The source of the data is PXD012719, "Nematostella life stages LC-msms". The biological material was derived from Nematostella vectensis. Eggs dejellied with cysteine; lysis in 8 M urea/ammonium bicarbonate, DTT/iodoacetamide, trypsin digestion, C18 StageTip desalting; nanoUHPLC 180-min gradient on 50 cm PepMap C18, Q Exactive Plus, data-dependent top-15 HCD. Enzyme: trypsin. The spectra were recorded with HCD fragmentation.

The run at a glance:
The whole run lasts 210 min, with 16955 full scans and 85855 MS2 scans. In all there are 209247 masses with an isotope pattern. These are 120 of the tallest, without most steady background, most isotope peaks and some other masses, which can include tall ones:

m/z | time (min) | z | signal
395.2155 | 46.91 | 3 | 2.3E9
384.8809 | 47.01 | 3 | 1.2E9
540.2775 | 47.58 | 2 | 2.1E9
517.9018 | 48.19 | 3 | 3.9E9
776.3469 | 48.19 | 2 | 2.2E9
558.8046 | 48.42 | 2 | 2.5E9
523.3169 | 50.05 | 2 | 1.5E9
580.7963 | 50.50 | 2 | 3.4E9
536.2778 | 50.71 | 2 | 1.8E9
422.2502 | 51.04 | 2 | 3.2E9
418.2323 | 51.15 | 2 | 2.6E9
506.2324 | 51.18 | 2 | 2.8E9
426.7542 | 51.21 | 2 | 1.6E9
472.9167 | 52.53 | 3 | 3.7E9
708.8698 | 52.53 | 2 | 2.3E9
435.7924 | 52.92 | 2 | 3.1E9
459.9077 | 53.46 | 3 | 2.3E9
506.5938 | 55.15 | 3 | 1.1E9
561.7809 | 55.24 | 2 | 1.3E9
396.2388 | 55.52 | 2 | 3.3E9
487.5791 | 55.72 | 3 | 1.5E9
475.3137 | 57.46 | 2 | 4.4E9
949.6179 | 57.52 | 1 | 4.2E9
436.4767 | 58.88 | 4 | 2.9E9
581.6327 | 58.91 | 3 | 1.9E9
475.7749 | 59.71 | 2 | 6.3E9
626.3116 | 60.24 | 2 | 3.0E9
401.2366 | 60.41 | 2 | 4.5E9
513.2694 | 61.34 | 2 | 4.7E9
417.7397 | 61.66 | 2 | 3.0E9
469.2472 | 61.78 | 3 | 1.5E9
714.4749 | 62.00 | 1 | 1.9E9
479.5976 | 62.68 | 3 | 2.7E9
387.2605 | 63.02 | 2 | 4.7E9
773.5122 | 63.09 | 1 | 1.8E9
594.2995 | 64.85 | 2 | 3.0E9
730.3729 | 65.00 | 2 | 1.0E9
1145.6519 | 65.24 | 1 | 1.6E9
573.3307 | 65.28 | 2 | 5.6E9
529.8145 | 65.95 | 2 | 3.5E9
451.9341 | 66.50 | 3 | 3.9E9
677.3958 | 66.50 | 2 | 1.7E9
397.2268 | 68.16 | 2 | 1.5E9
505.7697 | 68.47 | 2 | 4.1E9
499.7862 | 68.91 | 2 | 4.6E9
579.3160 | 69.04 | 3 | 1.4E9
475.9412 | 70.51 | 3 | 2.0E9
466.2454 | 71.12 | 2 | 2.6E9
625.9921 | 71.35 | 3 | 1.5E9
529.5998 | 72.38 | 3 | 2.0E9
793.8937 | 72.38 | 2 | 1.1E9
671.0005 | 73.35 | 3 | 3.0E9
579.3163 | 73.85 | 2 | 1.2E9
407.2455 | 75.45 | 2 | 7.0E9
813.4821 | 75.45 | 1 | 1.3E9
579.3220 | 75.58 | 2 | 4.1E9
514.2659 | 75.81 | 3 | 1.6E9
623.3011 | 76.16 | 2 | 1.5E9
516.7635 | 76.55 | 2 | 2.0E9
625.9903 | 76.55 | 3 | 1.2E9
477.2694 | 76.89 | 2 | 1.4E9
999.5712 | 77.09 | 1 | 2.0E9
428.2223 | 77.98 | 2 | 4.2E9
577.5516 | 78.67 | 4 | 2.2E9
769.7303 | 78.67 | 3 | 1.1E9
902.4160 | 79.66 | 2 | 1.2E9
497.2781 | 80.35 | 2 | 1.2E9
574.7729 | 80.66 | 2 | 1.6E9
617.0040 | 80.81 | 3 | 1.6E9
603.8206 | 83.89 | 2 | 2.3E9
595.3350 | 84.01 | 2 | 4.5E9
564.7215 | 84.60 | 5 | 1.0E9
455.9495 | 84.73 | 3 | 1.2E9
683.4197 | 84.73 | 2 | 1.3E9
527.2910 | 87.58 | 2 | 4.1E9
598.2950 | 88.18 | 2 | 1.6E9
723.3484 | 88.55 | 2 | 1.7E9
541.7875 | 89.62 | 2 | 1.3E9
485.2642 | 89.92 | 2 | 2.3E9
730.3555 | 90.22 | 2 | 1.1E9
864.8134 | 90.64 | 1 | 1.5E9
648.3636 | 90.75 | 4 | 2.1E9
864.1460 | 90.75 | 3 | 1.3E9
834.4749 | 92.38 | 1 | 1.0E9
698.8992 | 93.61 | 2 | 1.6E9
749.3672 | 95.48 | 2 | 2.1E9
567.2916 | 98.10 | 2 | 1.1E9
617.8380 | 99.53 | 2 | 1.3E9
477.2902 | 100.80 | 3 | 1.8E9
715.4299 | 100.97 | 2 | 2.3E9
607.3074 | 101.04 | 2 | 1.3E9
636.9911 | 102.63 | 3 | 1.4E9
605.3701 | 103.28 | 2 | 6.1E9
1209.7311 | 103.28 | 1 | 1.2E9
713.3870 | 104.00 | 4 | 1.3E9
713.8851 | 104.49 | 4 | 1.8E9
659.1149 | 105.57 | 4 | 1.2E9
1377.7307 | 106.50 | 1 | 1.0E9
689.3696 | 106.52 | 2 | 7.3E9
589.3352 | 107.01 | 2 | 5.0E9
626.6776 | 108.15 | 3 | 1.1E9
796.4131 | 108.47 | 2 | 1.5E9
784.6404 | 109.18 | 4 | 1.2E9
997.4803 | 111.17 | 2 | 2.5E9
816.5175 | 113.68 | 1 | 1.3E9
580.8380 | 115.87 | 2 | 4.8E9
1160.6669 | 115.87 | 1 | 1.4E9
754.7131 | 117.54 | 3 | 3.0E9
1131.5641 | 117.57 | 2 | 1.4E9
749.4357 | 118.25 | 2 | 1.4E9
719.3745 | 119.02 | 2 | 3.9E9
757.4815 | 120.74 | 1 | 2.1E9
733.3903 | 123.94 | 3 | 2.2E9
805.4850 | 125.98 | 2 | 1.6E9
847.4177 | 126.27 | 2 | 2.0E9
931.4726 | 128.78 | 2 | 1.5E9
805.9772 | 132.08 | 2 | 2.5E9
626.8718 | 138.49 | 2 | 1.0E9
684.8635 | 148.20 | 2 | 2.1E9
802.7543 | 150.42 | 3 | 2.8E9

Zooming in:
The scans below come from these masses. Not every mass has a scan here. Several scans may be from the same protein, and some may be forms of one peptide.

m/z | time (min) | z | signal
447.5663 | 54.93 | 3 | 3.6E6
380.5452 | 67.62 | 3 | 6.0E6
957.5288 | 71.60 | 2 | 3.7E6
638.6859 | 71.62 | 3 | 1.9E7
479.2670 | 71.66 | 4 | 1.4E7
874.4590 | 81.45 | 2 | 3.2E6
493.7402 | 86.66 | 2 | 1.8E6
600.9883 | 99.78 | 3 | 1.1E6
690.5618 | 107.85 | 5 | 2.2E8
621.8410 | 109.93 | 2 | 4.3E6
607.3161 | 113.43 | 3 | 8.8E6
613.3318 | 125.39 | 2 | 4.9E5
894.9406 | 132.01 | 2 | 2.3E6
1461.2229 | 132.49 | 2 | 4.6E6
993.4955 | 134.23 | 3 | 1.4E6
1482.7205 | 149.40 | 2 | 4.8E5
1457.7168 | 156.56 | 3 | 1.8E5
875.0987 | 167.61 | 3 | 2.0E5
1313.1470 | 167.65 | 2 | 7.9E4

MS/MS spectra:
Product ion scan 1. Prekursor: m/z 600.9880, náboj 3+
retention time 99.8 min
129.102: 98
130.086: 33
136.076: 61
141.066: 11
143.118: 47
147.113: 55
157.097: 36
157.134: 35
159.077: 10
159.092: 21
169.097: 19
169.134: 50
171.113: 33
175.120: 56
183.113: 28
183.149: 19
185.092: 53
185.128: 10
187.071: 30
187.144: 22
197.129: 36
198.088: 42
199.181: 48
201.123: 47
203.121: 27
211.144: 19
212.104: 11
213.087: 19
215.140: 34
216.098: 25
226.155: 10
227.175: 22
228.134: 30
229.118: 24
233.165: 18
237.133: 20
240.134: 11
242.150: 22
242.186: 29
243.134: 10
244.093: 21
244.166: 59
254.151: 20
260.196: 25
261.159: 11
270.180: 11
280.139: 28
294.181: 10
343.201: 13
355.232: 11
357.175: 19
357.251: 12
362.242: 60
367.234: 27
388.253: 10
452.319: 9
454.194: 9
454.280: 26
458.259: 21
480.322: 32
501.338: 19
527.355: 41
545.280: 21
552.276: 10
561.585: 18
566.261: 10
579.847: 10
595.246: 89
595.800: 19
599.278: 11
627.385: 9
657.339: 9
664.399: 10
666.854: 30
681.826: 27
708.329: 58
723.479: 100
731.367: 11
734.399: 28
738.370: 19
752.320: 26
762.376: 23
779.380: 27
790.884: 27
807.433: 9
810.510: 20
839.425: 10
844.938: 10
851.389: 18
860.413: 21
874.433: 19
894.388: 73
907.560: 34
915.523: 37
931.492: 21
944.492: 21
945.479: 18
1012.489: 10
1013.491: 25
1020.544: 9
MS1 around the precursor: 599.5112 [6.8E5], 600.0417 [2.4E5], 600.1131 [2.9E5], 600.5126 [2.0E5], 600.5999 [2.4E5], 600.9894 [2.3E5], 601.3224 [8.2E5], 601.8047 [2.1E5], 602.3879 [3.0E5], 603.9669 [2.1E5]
Peaks accounted for:
147.113 → y1 +K
244.166 → y2 +P
357.251 → y3 +L
527.355 → y5 +GL
723.479 → y7 +PV
362.242 → y7²⁺
810.510 → y8 +S
907.560 → y9 +P
454.280 → y9²⁺
280.139 → b2 +(carb)-VH
595.246 → b5 +GEE
708.329 → b6 +I
779.380 → b7 +A
894.388 → b8 +D
129.102 → y1-H2O
130.086 → y1-NH3
226.155 → y2-H2O
452.319 → y4-H2O
254.151 → internal PVG
270.180 → internal VGL
367.234 → internal PVGL
480.322 → internal PVGLL
Peptide call: (carb)-VHGEEIADPSPVGLLPK
How sure: 75%
Also possible: none close
From: phosphoenolpyruvate carboxykinase (GTP) (NEMVEDRAFT_v1g166166, A7S416), if the peptide is right

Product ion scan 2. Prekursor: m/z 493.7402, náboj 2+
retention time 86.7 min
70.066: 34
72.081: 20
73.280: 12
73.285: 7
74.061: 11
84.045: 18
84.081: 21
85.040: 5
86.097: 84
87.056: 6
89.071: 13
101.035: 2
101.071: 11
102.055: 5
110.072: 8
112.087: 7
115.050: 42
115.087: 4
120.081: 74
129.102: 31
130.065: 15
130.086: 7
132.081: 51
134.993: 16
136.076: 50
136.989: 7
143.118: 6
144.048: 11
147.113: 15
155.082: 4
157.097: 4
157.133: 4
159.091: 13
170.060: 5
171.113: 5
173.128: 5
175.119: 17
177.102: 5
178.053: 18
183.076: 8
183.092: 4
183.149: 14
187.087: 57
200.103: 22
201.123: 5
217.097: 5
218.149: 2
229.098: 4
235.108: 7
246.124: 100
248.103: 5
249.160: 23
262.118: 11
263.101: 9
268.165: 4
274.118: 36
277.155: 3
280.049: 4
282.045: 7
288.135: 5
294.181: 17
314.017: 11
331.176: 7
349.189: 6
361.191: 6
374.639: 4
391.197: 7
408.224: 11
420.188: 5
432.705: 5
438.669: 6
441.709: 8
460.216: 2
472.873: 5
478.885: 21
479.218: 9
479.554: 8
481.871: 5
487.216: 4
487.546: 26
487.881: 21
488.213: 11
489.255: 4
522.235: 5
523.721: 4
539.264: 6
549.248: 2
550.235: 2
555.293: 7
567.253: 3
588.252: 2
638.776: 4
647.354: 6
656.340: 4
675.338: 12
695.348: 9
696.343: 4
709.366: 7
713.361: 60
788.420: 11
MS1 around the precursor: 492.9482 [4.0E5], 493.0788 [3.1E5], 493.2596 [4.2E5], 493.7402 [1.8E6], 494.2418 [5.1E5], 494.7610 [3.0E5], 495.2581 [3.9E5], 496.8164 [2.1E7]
Peaks accounted for:
147.113 → y1 +K
294.181 → y2 +F
408.224 → y3 +N
555.293 → y4 +F
656.340 → y5 +T
713.361 → y6 +G
274.118 → b2 +SW
129.102 → y1-H2O
130.086 → y1-NH3
277.155 → y2-NH3
391.197 → y3-NH3
695.348 → y6-H2O
441.709 → y7-NH3²⁺
246.124 → a2
420.188 → internal GTFN
74.061 → T immonium
84.081 → K-NH3 immonium
87.056 → N immonium
120.081 → F immonium
159.091 → W immonium
Peptide call: SWGTFNFK
How sure: 99%
Also possible: none close
From: JmjC domain-containing protein (NEMVEDRAFT_v1g245101, A7SGD8)

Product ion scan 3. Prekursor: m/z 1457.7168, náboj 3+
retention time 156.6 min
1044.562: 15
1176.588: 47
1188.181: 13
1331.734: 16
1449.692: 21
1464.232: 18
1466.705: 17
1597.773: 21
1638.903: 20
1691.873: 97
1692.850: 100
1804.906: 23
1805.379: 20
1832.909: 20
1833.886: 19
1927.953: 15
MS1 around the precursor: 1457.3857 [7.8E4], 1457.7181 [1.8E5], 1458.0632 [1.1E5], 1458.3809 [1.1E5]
Peaks accounted for:
1466.705 → y11
1691.873 → y13 +PK
1597.773 → y26²⁺
1176.588 → b11
1449.692 → y11-NH3
Peptide call: YGSLNLDGLKDPVTPEAWN(deam)EMFSIPKDYWLEELTELR picked at isotope +1
How sure: 35%
Also possible: YGSLNLDGLKDPVTPEAWNEMFSIPKDYWLEELTELR picked at isotope +2, probability 20%
From: phosphoenolpyruvate carboxykinase (GTP) (NEMVEDRAFT_v1g166166, A7S416), if the peptide is right

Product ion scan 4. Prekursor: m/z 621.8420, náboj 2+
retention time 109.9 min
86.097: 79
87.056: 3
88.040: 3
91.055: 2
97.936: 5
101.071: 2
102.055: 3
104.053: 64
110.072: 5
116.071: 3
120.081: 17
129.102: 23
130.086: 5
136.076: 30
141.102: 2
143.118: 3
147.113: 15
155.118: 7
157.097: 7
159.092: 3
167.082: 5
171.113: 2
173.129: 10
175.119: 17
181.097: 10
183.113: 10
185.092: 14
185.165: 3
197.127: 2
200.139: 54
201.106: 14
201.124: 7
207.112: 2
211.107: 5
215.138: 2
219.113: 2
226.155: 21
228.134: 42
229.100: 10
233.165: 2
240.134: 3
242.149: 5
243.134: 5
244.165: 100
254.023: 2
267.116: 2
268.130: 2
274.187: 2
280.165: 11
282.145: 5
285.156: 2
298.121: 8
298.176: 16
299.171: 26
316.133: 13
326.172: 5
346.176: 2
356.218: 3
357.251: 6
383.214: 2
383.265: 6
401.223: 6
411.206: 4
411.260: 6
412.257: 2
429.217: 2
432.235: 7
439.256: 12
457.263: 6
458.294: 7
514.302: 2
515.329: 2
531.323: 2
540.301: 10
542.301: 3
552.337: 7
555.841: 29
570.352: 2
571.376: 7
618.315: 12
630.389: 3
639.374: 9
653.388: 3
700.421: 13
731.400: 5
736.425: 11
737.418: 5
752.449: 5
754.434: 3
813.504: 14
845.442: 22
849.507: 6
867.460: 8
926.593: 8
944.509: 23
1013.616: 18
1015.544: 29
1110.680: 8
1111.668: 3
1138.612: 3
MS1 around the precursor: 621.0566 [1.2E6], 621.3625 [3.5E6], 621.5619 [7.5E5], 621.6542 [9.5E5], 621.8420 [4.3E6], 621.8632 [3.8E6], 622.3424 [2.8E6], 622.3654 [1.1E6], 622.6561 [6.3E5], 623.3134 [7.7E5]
Peaks accounted for:
175.119 → y1 +R
432.235 → y3 +WA
618.315 → y4 +W
731.400 → y5 +I
845.442 → y6 +N
944.509 → y7 +V
1015.544 → y8 +A
228.134 → b2 +NL
299.171 → b3 +A
211.107 → b2-NH3
282.145 → b3-NH3
87.056 → a1
200.139 → a2
285.156 → internal AVN
86.097 → L/I immonium
159.092 → W immonium
Peptide call: NLAVNIWWAR
How sure: 99%
Also possible: none close
From: JmjC domain-containing protein (NEMVEDRAFT_v1g245101, A7SGD8)

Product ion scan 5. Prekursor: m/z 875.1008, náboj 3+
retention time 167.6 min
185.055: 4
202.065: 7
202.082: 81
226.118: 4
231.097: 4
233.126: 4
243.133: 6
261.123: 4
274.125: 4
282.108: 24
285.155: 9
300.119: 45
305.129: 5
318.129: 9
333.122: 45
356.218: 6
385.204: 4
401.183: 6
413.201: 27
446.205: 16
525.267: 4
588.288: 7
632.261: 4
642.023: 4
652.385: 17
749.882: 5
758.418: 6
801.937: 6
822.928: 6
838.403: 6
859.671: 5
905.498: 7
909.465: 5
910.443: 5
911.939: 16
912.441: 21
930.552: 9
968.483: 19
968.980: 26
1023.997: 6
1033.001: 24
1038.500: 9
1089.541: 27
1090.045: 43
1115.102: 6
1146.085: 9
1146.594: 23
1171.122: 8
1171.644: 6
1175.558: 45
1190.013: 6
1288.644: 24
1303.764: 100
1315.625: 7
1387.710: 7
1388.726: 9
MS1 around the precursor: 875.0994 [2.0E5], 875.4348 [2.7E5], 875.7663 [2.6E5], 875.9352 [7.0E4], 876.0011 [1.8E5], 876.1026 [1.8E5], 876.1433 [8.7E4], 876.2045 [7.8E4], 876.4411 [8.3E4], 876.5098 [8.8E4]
Peaks accounted for:
909.465 → y7
1038.500 → y8 +E
1175.558 → y9 +H
588.288 → y9²⁺
1288.644 → y10 +I
1387.710 → y11 +V
838.403 → y13²⁺ +C(cam)Q
911.939 → y14²⁺ +F
968.483 → y15²⁺ +L
1033.001 → y16²⁺ +E
1089.541 → y17²⁺ +L
1146.085 → y18²⁺ +L
202.082 → b2 +SN
333.122 → b3 +M
446.205 → b4 +L
749.882 → y12-NH3²⁺
1023.997 → y16-H2O²⁺
185.055 → b2-NH3
305.129 → a3
243.133 → internal LE
356.218 → internal LLE
912.441 → y14²⁺ iso1
968.980 → y15²⁺ iso1
1090.045 → y17²⁺ iso1
1146.594 → y18²⁺ iso1
Peptide call: SNMLLELFC(cam)QVIHESC(cam)FNILR
How sure: 99%
Also possible: none close
From: Insulin-degrading enzyme (NEMVEDRAFT_v1g230057, A7SEX7)

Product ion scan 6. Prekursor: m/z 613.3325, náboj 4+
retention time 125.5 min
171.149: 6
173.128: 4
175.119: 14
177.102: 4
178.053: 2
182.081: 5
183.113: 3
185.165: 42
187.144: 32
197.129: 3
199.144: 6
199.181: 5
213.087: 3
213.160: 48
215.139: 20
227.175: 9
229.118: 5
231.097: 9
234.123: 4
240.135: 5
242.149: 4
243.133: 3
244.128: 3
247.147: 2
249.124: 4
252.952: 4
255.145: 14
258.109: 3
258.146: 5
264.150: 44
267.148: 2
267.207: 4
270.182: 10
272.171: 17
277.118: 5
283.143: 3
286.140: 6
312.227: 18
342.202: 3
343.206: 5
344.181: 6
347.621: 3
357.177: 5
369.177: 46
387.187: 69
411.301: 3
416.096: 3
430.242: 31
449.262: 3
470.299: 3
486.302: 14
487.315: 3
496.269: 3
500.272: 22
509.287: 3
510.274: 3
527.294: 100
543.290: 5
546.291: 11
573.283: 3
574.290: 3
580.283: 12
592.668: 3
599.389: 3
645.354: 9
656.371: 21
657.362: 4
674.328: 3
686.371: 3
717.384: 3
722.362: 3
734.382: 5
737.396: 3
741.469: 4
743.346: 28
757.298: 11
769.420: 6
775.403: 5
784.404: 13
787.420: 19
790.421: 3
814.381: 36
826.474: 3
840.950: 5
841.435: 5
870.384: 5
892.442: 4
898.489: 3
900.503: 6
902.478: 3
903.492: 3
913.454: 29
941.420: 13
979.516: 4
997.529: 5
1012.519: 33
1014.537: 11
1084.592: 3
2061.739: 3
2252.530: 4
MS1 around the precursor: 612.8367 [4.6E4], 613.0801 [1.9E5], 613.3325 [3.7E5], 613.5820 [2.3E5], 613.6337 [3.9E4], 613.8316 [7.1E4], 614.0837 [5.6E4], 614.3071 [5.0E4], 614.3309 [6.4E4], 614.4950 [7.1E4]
Peaks accounted for:
175.119 → y1 +R
272.171 → y2 +P
343.206 → y3 +A
430.242 → y4 +S
527.294 → y5 +P
264.150 → y5²⁺
769.420 → y7 +LE
997.529 → y9 +DL
775.403 → y13²⁺
592.668 → y15³⁺ +LL
215.139 → b2 +TL
674.328 → b6
787.420 → b7 +L
900.503 → b8 +L
1014.537 → b9 +N
784.404 → b13²⁺
840.950 → b14²⁺ +L
255.145 → y2-NH3
509.287 → y5-H2O
510.274 → y5-NH3
979.516 → y9-H2O
197.129 → b2-H2O
187.144 → a2
342.202 → internal DLL
470.299 → internal KDLL
Peptide call: TLTKDDLLNFYKDLLEPSAPR picked at isotope +1
How sure: 99%
Also possible: none close
From: Insulin-degrading enzyme (NEMVEDRAFT_v1g230057, A7SEX7)

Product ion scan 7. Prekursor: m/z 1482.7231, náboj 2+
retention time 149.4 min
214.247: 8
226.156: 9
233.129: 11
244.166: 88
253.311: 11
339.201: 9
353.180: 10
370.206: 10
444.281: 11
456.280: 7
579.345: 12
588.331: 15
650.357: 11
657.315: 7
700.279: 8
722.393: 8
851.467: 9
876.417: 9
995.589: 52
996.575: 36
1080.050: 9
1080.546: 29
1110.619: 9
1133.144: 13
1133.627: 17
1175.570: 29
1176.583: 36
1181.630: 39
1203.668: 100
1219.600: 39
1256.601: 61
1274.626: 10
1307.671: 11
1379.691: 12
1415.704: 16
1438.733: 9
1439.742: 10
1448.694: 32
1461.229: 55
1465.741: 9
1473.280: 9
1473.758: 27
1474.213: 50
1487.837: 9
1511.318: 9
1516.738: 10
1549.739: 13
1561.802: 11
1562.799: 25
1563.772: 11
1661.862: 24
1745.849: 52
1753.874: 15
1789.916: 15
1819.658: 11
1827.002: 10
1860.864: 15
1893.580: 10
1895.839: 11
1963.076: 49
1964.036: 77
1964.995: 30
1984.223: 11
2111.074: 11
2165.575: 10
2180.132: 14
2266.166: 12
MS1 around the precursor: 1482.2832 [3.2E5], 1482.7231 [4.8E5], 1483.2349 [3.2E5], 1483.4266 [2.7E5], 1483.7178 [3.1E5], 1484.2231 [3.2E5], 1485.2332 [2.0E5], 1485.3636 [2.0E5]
Peaks accounted for:
244.166 → y2 +PK
444.281 → y4 +SI
722.393 → y6 +MF
1448.694 → y12
1549.739 → y13 +T
1745.849 → y15 +PV
1860.864 → y16 +D
1080.050 → y19²⁺ +GLK
1307.671 → y23²⁺
1379.691 → y25²⁺ +GS
1219.600 → b11
1415.704 → b13 +PV
1516.738 → b14 +T
226.156 → y2-H2O
1474.213 → parent-NH3²⁺
Peptide call: (carb)-YGSLNLDGLKDPVTPEAWNEMFSIPK
How sure: 30%
Also possible: none close
From: phosphoenolpyruvate carboxykinase (GTP) (NEMVEDRAFT_v1g166166, A7S416), if the peptide is right

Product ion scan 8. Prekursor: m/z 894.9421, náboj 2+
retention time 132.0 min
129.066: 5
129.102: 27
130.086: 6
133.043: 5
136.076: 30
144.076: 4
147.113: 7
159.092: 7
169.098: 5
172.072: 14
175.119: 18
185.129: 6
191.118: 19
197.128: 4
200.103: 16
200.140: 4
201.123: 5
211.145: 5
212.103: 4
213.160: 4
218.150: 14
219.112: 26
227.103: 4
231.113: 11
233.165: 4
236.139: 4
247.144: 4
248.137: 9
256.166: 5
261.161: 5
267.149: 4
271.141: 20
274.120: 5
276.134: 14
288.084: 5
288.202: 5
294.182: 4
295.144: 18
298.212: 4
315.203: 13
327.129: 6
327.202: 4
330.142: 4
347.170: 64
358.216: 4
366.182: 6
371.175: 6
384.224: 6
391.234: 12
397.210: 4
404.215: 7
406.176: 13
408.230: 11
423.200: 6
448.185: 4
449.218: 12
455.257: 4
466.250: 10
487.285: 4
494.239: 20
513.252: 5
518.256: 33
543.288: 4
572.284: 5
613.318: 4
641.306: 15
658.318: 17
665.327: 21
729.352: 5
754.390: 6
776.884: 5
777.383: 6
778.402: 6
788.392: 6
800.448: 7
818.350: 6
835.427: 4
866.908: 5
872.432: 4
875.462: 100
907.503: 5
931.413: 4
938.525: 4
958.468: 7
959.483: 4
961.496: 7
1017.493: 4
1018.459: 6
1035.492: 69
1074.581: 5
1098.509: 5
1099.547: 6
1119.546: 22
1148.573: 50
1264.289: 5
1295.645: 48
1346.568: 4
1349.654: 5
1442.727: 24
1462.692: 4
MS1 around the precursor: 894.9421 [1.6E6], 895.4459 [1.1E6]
Peaks accounted for:
147.113 → y1 +K
218.150 → y2 +A
404.215 → y4 +AD
518.256 → y5 +N
665.327 → y6 +F
778.402 → y7 +L
875.462 → y8 +P
1035.492 → y9 +C(cam)
1148.573 → y10 +L
1295.645 → y11 +F
1442.727 → y12 +F
219.112 → b2 +FA
347.170 → b3 +Q
494.239 → b4 +F
641.306 → b5 +F
754.390 → b6 +L
129.102 → y1-H2O
130.086 → y1-NH3
200.140 → y2-H2O
201.123 → y2-NH3
1017.493 → y9-H2O
1018.459 → y9-NH3
776.884 → y13-H2O²⁺
777.383 → y13-NH3²⁺
330.142 → b3-NH3
191.118 → a2
200.103 → internal AQ
211.145 → internal PL
233.165 → internal FL-CO
248.137 → internal QF-CO
261.161 → internal FL
267.149 → internal FF-CO
274.120 → internal LC(cam)
276.134 → internal QF
295.144 → internal FF
371.175 → internal LC(cam)P
408.230 → internal FFL
423.200 → internal QFF
448.185 → internal FNAD
543.288 → internal PLFNA
658.318 → internal PLFNAD
133.043 → C(cam) immonium
Peptide call: FAQFFLC(cam)PLFNADAK
How sure: 99%
Also possible: none close
From: Insulin-degrading enzyme (NEMVEDRAFT_v1g230057, A7SEX7)

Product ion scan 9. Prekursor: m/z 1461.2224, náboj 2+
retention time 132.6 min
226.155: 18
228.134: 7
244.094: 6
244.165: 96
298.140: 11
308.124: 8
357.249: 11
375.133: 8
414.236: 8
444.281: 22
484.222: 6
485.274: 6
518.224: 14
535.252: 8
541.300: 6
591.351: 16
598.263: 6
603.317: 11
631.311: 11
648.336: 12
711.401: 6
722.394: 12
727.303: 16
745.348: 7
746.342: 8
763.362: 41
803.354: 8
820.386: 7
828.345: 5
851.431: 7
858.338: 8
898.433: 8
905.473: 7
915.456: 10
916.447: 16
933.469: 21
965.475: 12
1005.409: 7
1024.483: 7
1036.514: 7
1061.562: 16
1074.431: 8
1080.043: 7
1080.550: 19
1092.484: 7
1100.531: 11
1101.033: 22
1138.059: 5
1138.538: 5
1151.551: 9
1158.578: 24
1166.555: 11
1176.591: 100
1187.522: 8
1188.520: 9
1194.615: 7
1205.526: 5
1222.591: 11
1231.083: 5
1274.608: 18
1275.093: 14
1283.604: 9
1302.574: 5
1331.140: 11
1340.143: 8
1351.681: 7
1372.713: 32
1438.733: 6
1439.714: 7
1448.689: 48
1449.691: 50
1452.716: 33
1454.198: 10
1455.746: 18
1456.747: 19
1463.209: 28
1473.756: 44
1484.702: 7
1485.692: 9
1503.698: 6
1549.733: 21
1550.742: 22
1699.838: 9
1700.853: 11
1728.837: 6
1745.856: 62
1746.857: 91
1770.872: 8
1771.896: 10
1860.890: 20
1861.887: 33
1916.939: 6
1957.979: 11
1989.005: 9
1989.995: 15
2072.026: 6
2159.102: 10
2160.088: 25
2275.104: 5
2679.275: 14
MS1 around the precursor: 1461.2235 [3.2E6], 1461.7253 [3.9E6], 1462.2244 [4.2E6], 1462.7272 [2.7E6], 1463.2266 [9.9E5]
Peaks accounted for:
244.165 → y2 +PK
357.249 → y3 +I
444.281 → y4 +S
591.351 → y5 +F
722.394 → y6 +M
851.431 → y7 +E
965.475 → y8 +N
1151.551 → y9 +W
1222.591 → y10 +A
1448.689 → y12 +PE
1549.733 → y13 +T
1745.856 → y15 +PV
1860.890 → y16 +D
2159.102 → y19 +GLK
1080.043 → y19²⁺
308.124 → b3 +YGS
535.252 → b5 +LN
648.336 → b6 +L
763.362 → b7 +D
820.386 → b8 +G
933.469 → b9 +L
1061.562 → b10 +K
1176.591 → b11 +D
1372.713 → b13 +PV
1473.756 → b14 +T
1699.838 → b16 +PE
1100.531 → b20²⁺
226.155 → y2-H2O
1728.837 → y15-NH3
518.224 → b5-NH3
631.311 → b6-NH3
745.348 → b7-H2O
746.342 → b7-NH3
803.354 → b8-NH3
915.456 → b9-H2O
916.447 → b9-NH3
1158.578 → b11-H2O
1455.746 → b14-H2O
1231.083 → b22-NH3²⁺
1331.140 → b24-NH3²⁺
905.473 → a9
1452.716 → parent-NH3²⁺
228.134 → internal LN
244.094 → internal NE
298.140 → internal PEA
375.133 → internal NEM
414.236 → internal DGLK
484.222 → internal PEAW
598.263 → internal PEAWN
727.303 → internal PEAWNE
1080.550 → y19²⁺ iso1
1101.033 → b20²⁺ iso1
1449.691 → y12 iso1
1456.747 → b14-H2O iso1
1550.742 → y13 iso1
1700.853 → b16 iso1
1746.857 → y15 iso1
1861.887 → y16 iso1
2160.088 → y19 iso1
Peptide call: YGSLNLDGLKDPVTPEAWNEMFSIPK
How sure: 99%
Also possible: none close
From: phosphoenolpyruvate carboxykinase (GTP) (NEMVEDRAFT_v1g166166, A7S416)

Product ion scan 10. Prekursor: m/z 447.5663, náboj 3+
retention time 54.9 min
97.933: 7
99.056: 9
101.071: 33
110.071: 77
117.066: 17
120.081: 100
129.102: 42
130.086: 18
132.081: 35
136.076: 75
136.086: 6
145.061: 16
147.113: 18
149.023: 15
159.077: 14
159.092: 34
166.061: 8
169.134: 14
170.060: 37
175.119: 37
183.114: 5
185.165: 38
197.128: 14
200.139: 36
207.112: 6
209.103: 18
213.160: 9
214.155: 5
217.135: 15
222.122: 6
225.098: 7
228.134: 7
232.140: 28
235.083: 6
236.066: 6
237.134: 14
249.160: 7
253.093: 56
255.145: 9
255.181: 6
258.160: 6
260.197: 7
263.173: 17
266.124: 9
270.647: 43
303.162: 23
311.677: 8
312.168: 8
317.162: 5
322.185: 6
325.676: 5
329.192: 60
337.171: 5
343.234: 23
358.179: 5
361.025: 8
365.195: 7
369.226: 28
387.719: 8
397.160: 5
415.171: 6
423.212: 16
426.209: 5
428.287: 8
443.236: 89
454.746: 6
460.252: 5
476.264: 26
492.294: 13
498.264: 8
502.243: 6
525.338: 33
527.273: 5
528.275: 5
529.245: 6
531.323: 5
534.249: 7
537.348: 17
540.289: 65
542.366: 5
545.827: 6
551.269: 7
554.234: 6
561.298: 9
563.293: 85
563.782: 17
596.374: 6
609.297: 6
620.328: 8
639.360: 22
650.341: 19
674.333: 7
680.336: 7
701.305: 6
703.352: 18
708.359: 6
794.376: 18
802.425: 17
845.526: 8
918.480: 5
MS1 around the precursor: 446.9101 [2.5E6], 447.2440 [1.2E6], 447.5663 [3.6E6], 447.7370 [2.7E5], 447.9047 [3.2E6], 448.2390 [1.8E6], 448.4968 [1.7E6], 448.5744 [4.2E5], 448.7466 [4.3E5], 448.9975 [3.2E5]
Peaks accounted for:
175.119 → y1 +R
329.192 → y3 +GP
476.264 → y4 +F
563.293 → y5 +S
918.480 → y8 +QVQ
528.275 → y9²⁺ +H
423.212 → b3 +WVH
551.269 → b4 +Q
650.341 → b5 +V
325.676 → b5²⁺
255.145 → y2-NH3
312.168 → y3-NH3
674.333 → y6-NH3
337.171 → y6-H2O²⁺
534.249 → b4-NH3
317.162 → b5-NH3²⁺
258.160 → a2
365.195 → internal VHQ
101.071 → Q immonium
110.071 → H immonium
120.081 → F immonium
159.092 → W immonium
Peptide call: WVHQVQSFGPR
How sure: 99%
Also possible: none close
From: JmjC domain-containing protein (NEMVEDRAFT_v1g245101, A7SGD8)

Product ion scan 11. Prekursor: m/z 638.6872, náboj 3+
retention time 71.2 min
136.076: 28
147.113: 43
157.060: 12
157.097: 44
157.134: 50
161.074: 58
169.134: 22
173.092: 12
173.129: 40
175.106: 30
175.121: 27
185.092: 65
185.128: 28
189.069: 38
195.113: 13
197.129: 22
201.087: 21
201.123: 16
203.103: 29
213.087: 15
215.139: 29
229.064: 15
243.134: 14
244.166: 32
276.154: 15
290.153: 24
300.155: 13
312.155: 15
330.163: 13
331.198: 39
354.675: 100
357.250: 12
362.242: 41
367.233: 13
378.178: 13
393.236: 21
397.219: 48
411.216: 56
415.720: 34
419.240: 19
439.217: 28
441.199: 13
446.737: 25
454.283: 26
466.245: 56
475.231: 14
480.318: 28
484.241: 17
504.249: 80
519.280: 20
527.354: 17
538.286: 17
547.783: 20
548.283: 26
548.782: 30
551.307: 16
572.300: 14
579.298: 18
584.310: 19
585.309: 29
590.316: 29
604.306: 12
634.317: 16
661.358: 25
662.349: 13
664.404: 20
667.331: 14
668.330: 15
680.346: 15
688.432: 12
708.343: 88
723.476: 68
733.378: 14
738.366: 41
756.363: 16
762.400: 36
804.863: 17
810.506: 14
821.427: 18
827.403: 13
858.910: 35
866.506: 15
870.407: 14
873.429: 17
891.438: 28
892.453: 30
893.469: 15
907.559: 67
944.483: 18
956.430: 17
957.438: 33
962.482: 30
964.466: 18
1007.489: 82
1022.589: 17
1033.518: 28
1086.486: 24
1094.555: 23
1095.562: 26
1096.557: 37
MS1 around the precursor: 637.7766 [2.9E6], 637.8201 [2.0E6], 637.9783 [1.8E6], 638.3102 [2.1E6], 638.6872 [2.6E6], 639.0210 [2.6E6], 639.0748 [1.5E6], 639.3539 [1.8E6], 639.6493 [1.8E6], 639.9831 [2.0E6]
Peaks accounted for:
147.113 → y1 +K
244.166 → y2 +P
357.250 → y3 +L
527.354 → y5 +GL
723.476 → y7 +PV
362.242 → y7²⁺
810.506 → y8 +S
907.559 → y9 +P
454.283 → y9²⁺
1022.589 → y10 +D
393.236 → b3 +RVH
579.298 → b5 +GE
290.153 → b5²⁺
708.343 → b6 +E
354.675 → b6²⁺
821.427 → b7 +I
411.216 → b7²⁺
446.737 → b8²⁺ +A
1007.489 → b9 +D
504.249 → b9²⁺
551.307 → a5
680.346 → a6
300.155 → internal IAD
367.233 → internal PVGL
480.318 → internal PVGLL
Peptide call: RVHGEEIADPSPVGLLPK
How sure: 99%
Also possible: none close
From: phosphoenolpyruvate carboxykinase (GTP) (NEMVEDRAFT_v1g166166, A7S416)

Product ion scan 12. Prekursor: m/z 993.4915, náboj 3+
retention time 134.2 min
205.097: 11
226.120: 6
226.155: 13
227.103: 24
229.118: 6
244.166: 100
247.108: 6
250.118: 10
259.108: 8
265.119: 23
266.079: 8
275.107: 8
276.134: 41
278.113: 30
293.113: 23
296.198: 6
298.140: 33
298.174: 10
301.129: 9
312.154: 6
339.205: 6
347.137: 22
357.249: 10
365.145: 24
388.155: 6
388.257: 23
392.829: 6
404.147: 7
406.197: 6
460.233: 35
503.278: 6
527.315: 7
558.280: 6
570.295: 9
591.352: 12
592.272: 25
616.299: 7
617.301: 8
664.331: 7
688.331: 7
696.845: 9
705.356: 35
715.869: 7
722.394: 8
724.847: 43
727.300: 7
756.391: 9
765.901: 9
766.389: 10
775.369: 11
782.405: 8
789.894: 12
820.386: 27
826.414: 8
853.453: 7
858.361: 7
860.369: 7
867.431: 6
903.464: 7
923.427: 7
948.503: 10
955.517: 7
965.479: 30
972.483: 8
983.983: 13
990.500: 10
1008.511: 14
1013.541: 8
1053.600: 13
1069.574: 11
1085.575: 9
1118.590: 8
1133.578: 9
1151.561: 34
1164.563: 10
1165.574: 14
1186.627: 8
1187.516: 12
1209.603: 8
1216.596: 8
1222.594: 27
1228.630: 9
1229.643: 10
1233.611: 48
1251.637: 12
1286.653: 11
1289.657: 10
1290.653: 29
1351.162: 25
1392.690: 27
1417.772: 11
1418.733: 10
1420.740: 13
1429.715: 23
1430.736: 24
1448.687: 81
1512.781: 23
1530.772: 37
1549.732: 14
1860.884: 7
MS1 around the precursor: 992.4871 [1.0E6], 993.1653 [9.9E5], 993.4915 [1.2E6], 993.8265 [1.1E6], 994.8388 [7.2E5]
Relative to scan 9, this peptide measures about 57.02 Da heavier. Recurring here: that scan's y5, y6, y8, y9, y10, y12, y13 and y16. Moved by the same mass: scan 9's b3 to 365.145, b5 to 592.272, b6 to 705.356, b7 to 820.386, b9 to 990.500.
Peaks accounted for:
244.166 → y2 +PK
357.249 → y3 +I
591.352 → y5 +FS
722.394 → y6 +M
965.479 → y8 +NE
1151.561 → y9 +W
1222.594 → y10 +A
1448.687 → y12 +PE
724.847 → y12²⁺
1549.732 → y13 +T
775.369 → y13²⁺
1860.884 → y16 +DPV
1351.162 → y24²⁺
278.113 → b2 +(cam)-YG
365.145 → b3 +S
592.272 → b5 +LN
705.356 → b6 +L
820.386 → b7 +D
990.500 → b9 +GL
1118.590 → b10 +K
1233.611 → b11 +D
617.301 → b11²⁺
1429.715 → b13 +PV
1530.772 → b14 +T
765.901 → b14²⁺
226.155 → y2-H2O
347.137 → b3-H2O
688.331 → b6-NH3
860.369 → b8-NH3
972.483 → b9-H2O
1216.596 → b11-NH3
1512.781 → b14-H2O
250.118 → a2
227.103 → internal PE
229.118 → internal LD
298.140 → internal PEA
298.174 → internal PVT
301.129 → internal WN
312.154 → internal DPV
727.300 → internal PEAWNE
Peptide call: (cam)-YGSLNLDGLKDPVTPEAWNEMFSIPK
How sure: 50%
Also possible: none close
From: phosphoenolpyruvate carboxykinase (GTP) (NEMVEDRAFT_v1g166166, A7S416), if the peptide is right

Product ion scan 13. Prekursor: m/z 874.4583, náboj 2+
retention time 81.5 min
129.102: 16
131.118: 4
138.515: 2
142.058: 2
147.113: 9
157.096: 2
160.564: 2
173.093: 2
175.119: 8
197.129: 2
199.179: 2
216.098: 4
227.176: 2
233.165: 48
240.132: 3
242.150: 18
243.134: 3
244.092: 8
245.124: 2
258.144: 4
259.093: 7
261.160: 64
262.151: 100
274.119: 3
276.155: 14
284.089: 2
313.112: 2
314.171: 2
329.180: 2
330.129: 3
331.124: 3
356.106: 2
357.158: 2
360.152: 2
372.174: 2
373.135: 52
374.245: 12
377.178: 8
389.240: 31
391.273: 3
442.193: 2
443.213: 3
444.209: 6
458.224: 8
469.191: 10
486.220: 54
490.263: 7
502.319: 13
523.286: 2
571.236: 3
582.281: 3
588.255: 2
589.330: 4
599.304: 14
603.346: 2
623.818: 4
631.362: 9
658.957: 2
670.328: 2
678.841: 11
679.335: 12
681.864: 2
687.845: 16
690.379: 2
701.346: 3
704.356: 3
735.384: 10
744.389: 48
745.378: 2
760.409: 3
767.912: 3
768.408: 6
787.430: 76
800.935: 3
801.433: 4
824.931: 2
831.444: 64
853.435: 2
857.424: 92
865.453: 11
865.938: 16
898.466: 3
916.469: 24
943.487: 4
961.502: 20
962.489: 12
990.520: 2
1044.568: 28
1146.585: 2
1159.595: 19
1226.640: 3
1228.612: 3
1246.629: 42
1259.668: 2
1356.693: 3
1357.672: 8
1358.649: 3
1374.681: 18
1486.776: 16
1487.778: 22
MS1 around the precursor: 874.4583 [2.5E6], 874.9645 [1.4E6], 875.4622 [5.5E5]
Peaks accounted for:
175.119 → y1 +R
262.151 → y2 +S
377.178 → y3 +D
490.263 → y4 +L
603.346 → y5 +L
690.379 → y6 +S
787.430 → y7 +P
916.469 → y8 +E
1044.568 → y9 +K
1159.595 → y10 +D
1246.629 → y11 +S
623.818 → y11²⁺
1374.681 → y12 +Q
687.845 → y12²⁺
1487.778 → y13 +I
744.389 → y13²⁺
800.935 → y14²⁺ +I
261.160 → b2 +FI
374.245 → b3 +I
589.330 → b5 +QS
704.356 → b6 +D
961.502 → b8 +KE
1486.776 → b13
245.124 → y2-NH3
360.152 → y3-NH3
898.466 → y8-H2O
1228.612 → y11-H2O
1357.672 → y12-NH3
678.841 → y12-H2O²⁺
679.335 → y12-NH3²⁺
943.487 → b8-H2O
735.384 → b13-NH3²⁺
233.165 → a2
865.453 → parent-H2O²⁺
199.179 → internal II-CO
216.098 → internal QS
227.176 → internal II
242.150 → internal IQ
258.144 → internal KE
313.112 → internal QSD-H2O
329.180 → internal IQS
331.124 → internal QSD
444.209 → internal IQSD
801.433 → y14²⁺ iso1
Peptide call: FIIQSDKEPSLLDSR
How sure: 90%
Also possible: none close
From: Insulin-degrading enzyme (NEMVEDRAFT_v1g230057, A7SEX7)

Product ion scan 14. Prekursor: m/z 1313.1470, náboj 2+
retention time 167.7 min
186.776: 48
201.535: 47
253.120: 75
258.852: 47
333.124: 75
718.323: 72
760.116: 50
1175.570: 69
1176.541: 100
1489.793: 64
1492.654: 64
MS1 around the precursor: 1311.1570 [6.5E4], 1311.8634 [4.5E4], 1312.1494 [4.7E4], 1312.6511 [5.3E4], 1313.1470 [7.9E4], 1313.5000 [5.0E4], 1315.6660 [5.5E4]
Peaks accounted for:
1175.570 → y9
333.124 → b3 +SNM
Peptide call: SNMLLELFC(cam)QVIHESC(cam)FNILR picked at isotope +2
How sure: 40%
Also possible: none close
From: Insulin-degrading enzyme (NEMVEDRAFT_v1g230057, A7SEX7), if the peptide is right

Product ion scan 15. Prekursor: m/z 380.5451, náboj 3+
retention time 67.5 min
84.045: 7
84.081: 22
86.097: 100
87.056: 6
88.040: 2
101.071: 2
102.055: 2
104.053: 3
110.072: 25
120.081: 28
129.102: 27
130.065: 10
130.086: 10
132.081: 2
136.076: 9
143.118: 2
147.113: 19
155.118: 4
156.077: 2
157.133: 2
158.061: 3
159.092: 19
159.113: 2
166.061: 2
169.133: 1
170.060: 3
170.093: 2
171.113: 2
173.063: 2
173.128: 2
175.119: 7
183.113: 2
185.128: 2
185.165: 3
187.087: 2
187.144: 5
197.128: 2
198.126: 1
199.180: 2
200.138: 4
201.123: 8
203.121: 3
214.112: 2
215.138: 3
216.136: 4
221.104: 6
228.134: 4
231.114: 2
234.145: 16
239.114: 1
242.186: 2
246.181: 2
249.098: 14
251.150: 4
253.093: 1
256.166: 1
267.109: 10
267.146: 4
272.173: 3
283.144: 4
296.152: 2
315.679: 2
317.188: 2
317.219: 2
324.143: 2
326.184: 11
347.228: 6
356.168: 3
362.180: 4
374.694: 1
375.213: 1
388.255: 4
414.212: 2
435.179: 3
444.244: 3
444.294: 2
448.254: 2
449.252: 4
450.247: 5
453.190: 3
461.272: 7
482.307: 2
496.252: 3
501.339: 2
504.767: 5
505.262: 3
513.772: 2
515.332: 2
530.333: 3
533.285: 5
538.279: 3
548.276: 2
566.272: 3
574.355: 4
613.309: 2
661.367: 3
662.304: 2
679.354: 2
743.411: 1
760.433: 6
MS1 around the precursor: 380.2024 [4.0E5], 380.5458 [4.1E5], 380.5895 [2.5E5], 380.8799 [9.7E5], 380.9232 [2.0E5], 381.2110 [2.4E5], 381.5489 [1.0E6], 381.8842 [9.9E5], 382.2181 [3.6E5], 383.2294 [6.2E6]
Peaks accounted for:
147.113 → y1 +K
234.145 → y2 +S
347.228 → y3 +L
461.272 → y4 +N
574.355 → y5 +L
760.433 → y6 +W
449.252 → y7²⁺ +H
513.772 → y8²⁺ +E
566.272 → b4
679.354 → b5 +L
129.102 → y1-H2O
130.086 → y1-NH3
216.136 → y2-H2O
444.244 → y4-NH3
743.411 → y6-NH3
504.767 → y8-H2O²⁺
505.262 → y8-NH3²⁺
362.180 → b3-H2O
215.138 → a2
538.279 → a4
173.128 → internal LS-CO
183.113 → internal LS-H2O
200.138 → internal LN-CO
201.123 → internal LS
228.134 → internal LN
239.114 → internal EH-CO
249.098 → internal EH-H2O
267.109 → internal EH
296.152 → internal HW-CO
324.143 → internal HW
414.212 → internal WLN
435.179 → internal EHW-H2O
453.190 → internal EHW
84.045 → E-H2O immonium
84.081 → K-NH3 immonium
86.097 → L/I immonium
87.056 → N immonium
102.055 → E immonium
110.072 → H immonium
159.092 → W immonium
Peptide call: LEHWLNLSK
How sure: 99%
Also possible: none close
From: phosphoenolpyruvate carboxykinase (GTP) (NEMVEDRAFT_v1g166166, A7S416)

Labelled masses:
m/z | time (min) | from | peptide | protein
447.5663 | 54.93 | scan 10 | WVHQVQSFGPR | JmjC domain-containing protein (A7SGD8)
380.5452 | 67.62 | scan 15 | LEHWLNLSK | phosphoenolpyruvate carboxykinase (GTP) (A7S416)
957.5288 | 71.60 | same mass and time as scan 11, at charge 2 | RVHGEEIADPSPVGLLPK | phosphoenolpyruvate carboxykinase (GTP) (A7S416)
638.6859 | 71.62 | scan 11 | RVHGEEIADPSPVGLLPK | phosphoenolpyruvate carboxykinase (GTP) (A7S416)
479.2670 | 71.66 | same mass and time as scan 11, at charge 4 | RVHGEEIADPSPVGLLPK | phosphoenolpyruvate carboxykinase (GTP) (A7S416)
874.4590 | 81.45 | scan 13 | FIIQSDKEPSLLDSR | Insulin-degrading enzyme (A7SEX7)
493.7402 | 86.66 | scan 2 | SWGTFNFK | JmjC domain-containing protein (A7SGD8)
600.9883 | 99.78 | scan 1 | (carb)-VHGEEIADPSPVGLLPK (uncertain) | phosphoenolpyruvate carboxykinase (GTP) (A7S416), if the peptide is right
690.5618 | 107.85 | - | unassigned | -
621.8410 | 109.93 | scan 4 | NLAVNIWWAR | JmjC domain-containing protein (A7SGD8)
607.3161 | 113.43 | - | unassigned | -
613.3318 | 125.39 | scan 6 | TLTKDDLLNFYKDLLEPSAPR picked at isotope +1 | Insulin-degrading enzyme (A7SEX7)
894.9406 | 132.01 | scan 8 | FAQFFLC(cam)PLFNADAK | Insulin-degrading enzyme (A7SEX7)
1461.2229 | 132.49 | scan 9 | YGSLNLDGLKDPVTPEAWNEMFSIPK | phosphoenolpyruvate carboxykinase (GTP) (A7S416)
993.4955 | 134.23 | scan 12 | (cam)-YGSLNLDGLKDPVTPEAWNEMFSIPK (uncertain) | phosphoenolpyruvate carboxykinase (GTP) (A7S416), if the peptide is right
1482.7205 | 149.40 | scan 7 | (carb)-YGSLNLDGLKDPVTPEAWNEMFSIPK (only a guess) | phosphoenolpyruvate carboxykinase (GTP) (A7S416), if the peptide is right
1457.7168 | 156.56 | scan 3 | YGSLNLDGLKDPVTPEAWN(deam)EMFSIPKDYWLEELTELR picked at isotope +1 (only a guess) | phosphoenolpyruvate carboxykinase (GTP) (A7S416), if the peptide is right
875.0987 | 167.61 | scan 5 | SNMLLELFC(cam)QVIHESC(cam)FNILR | Insulin-degrading enzyme (A7SEX7)
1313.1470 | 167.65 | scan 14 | SNMLLELFC(cam)QVIHESC(cam)FNILR picked at isotope +2 (only a guess) | Insulin-degrading enzyme (A7SEX7), if the peptide is right

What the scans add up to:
- Scans 2, 4 and 10: 3 peptides of JmjC domain-containing protein (NEMVEDRAFT_v1g245101, A7SGD8). These scans cover residues 103-110 and 244-264 of its 403 residues.
- Scans 5, 6, 8 and 13: 4 peptides of Insulin-degrading enzyme (NEMVEDRAFT_v1g230057, A7SEX7). These scans cover residues 122-136, 745-765, 789-803 and 871-891 of its 947 residues. Scan 14 may belong here too.
- Scans 9, 11 and 15: 3 peptides of phosphoenolpyruvate carboxykinase (GTP) (NEMVEDRAFT_v1g166166, A7S416). These scans cover residues 486-494 and 535-578 of its 619 residues. Scans 1, 3, 7 and 12 may belong here too.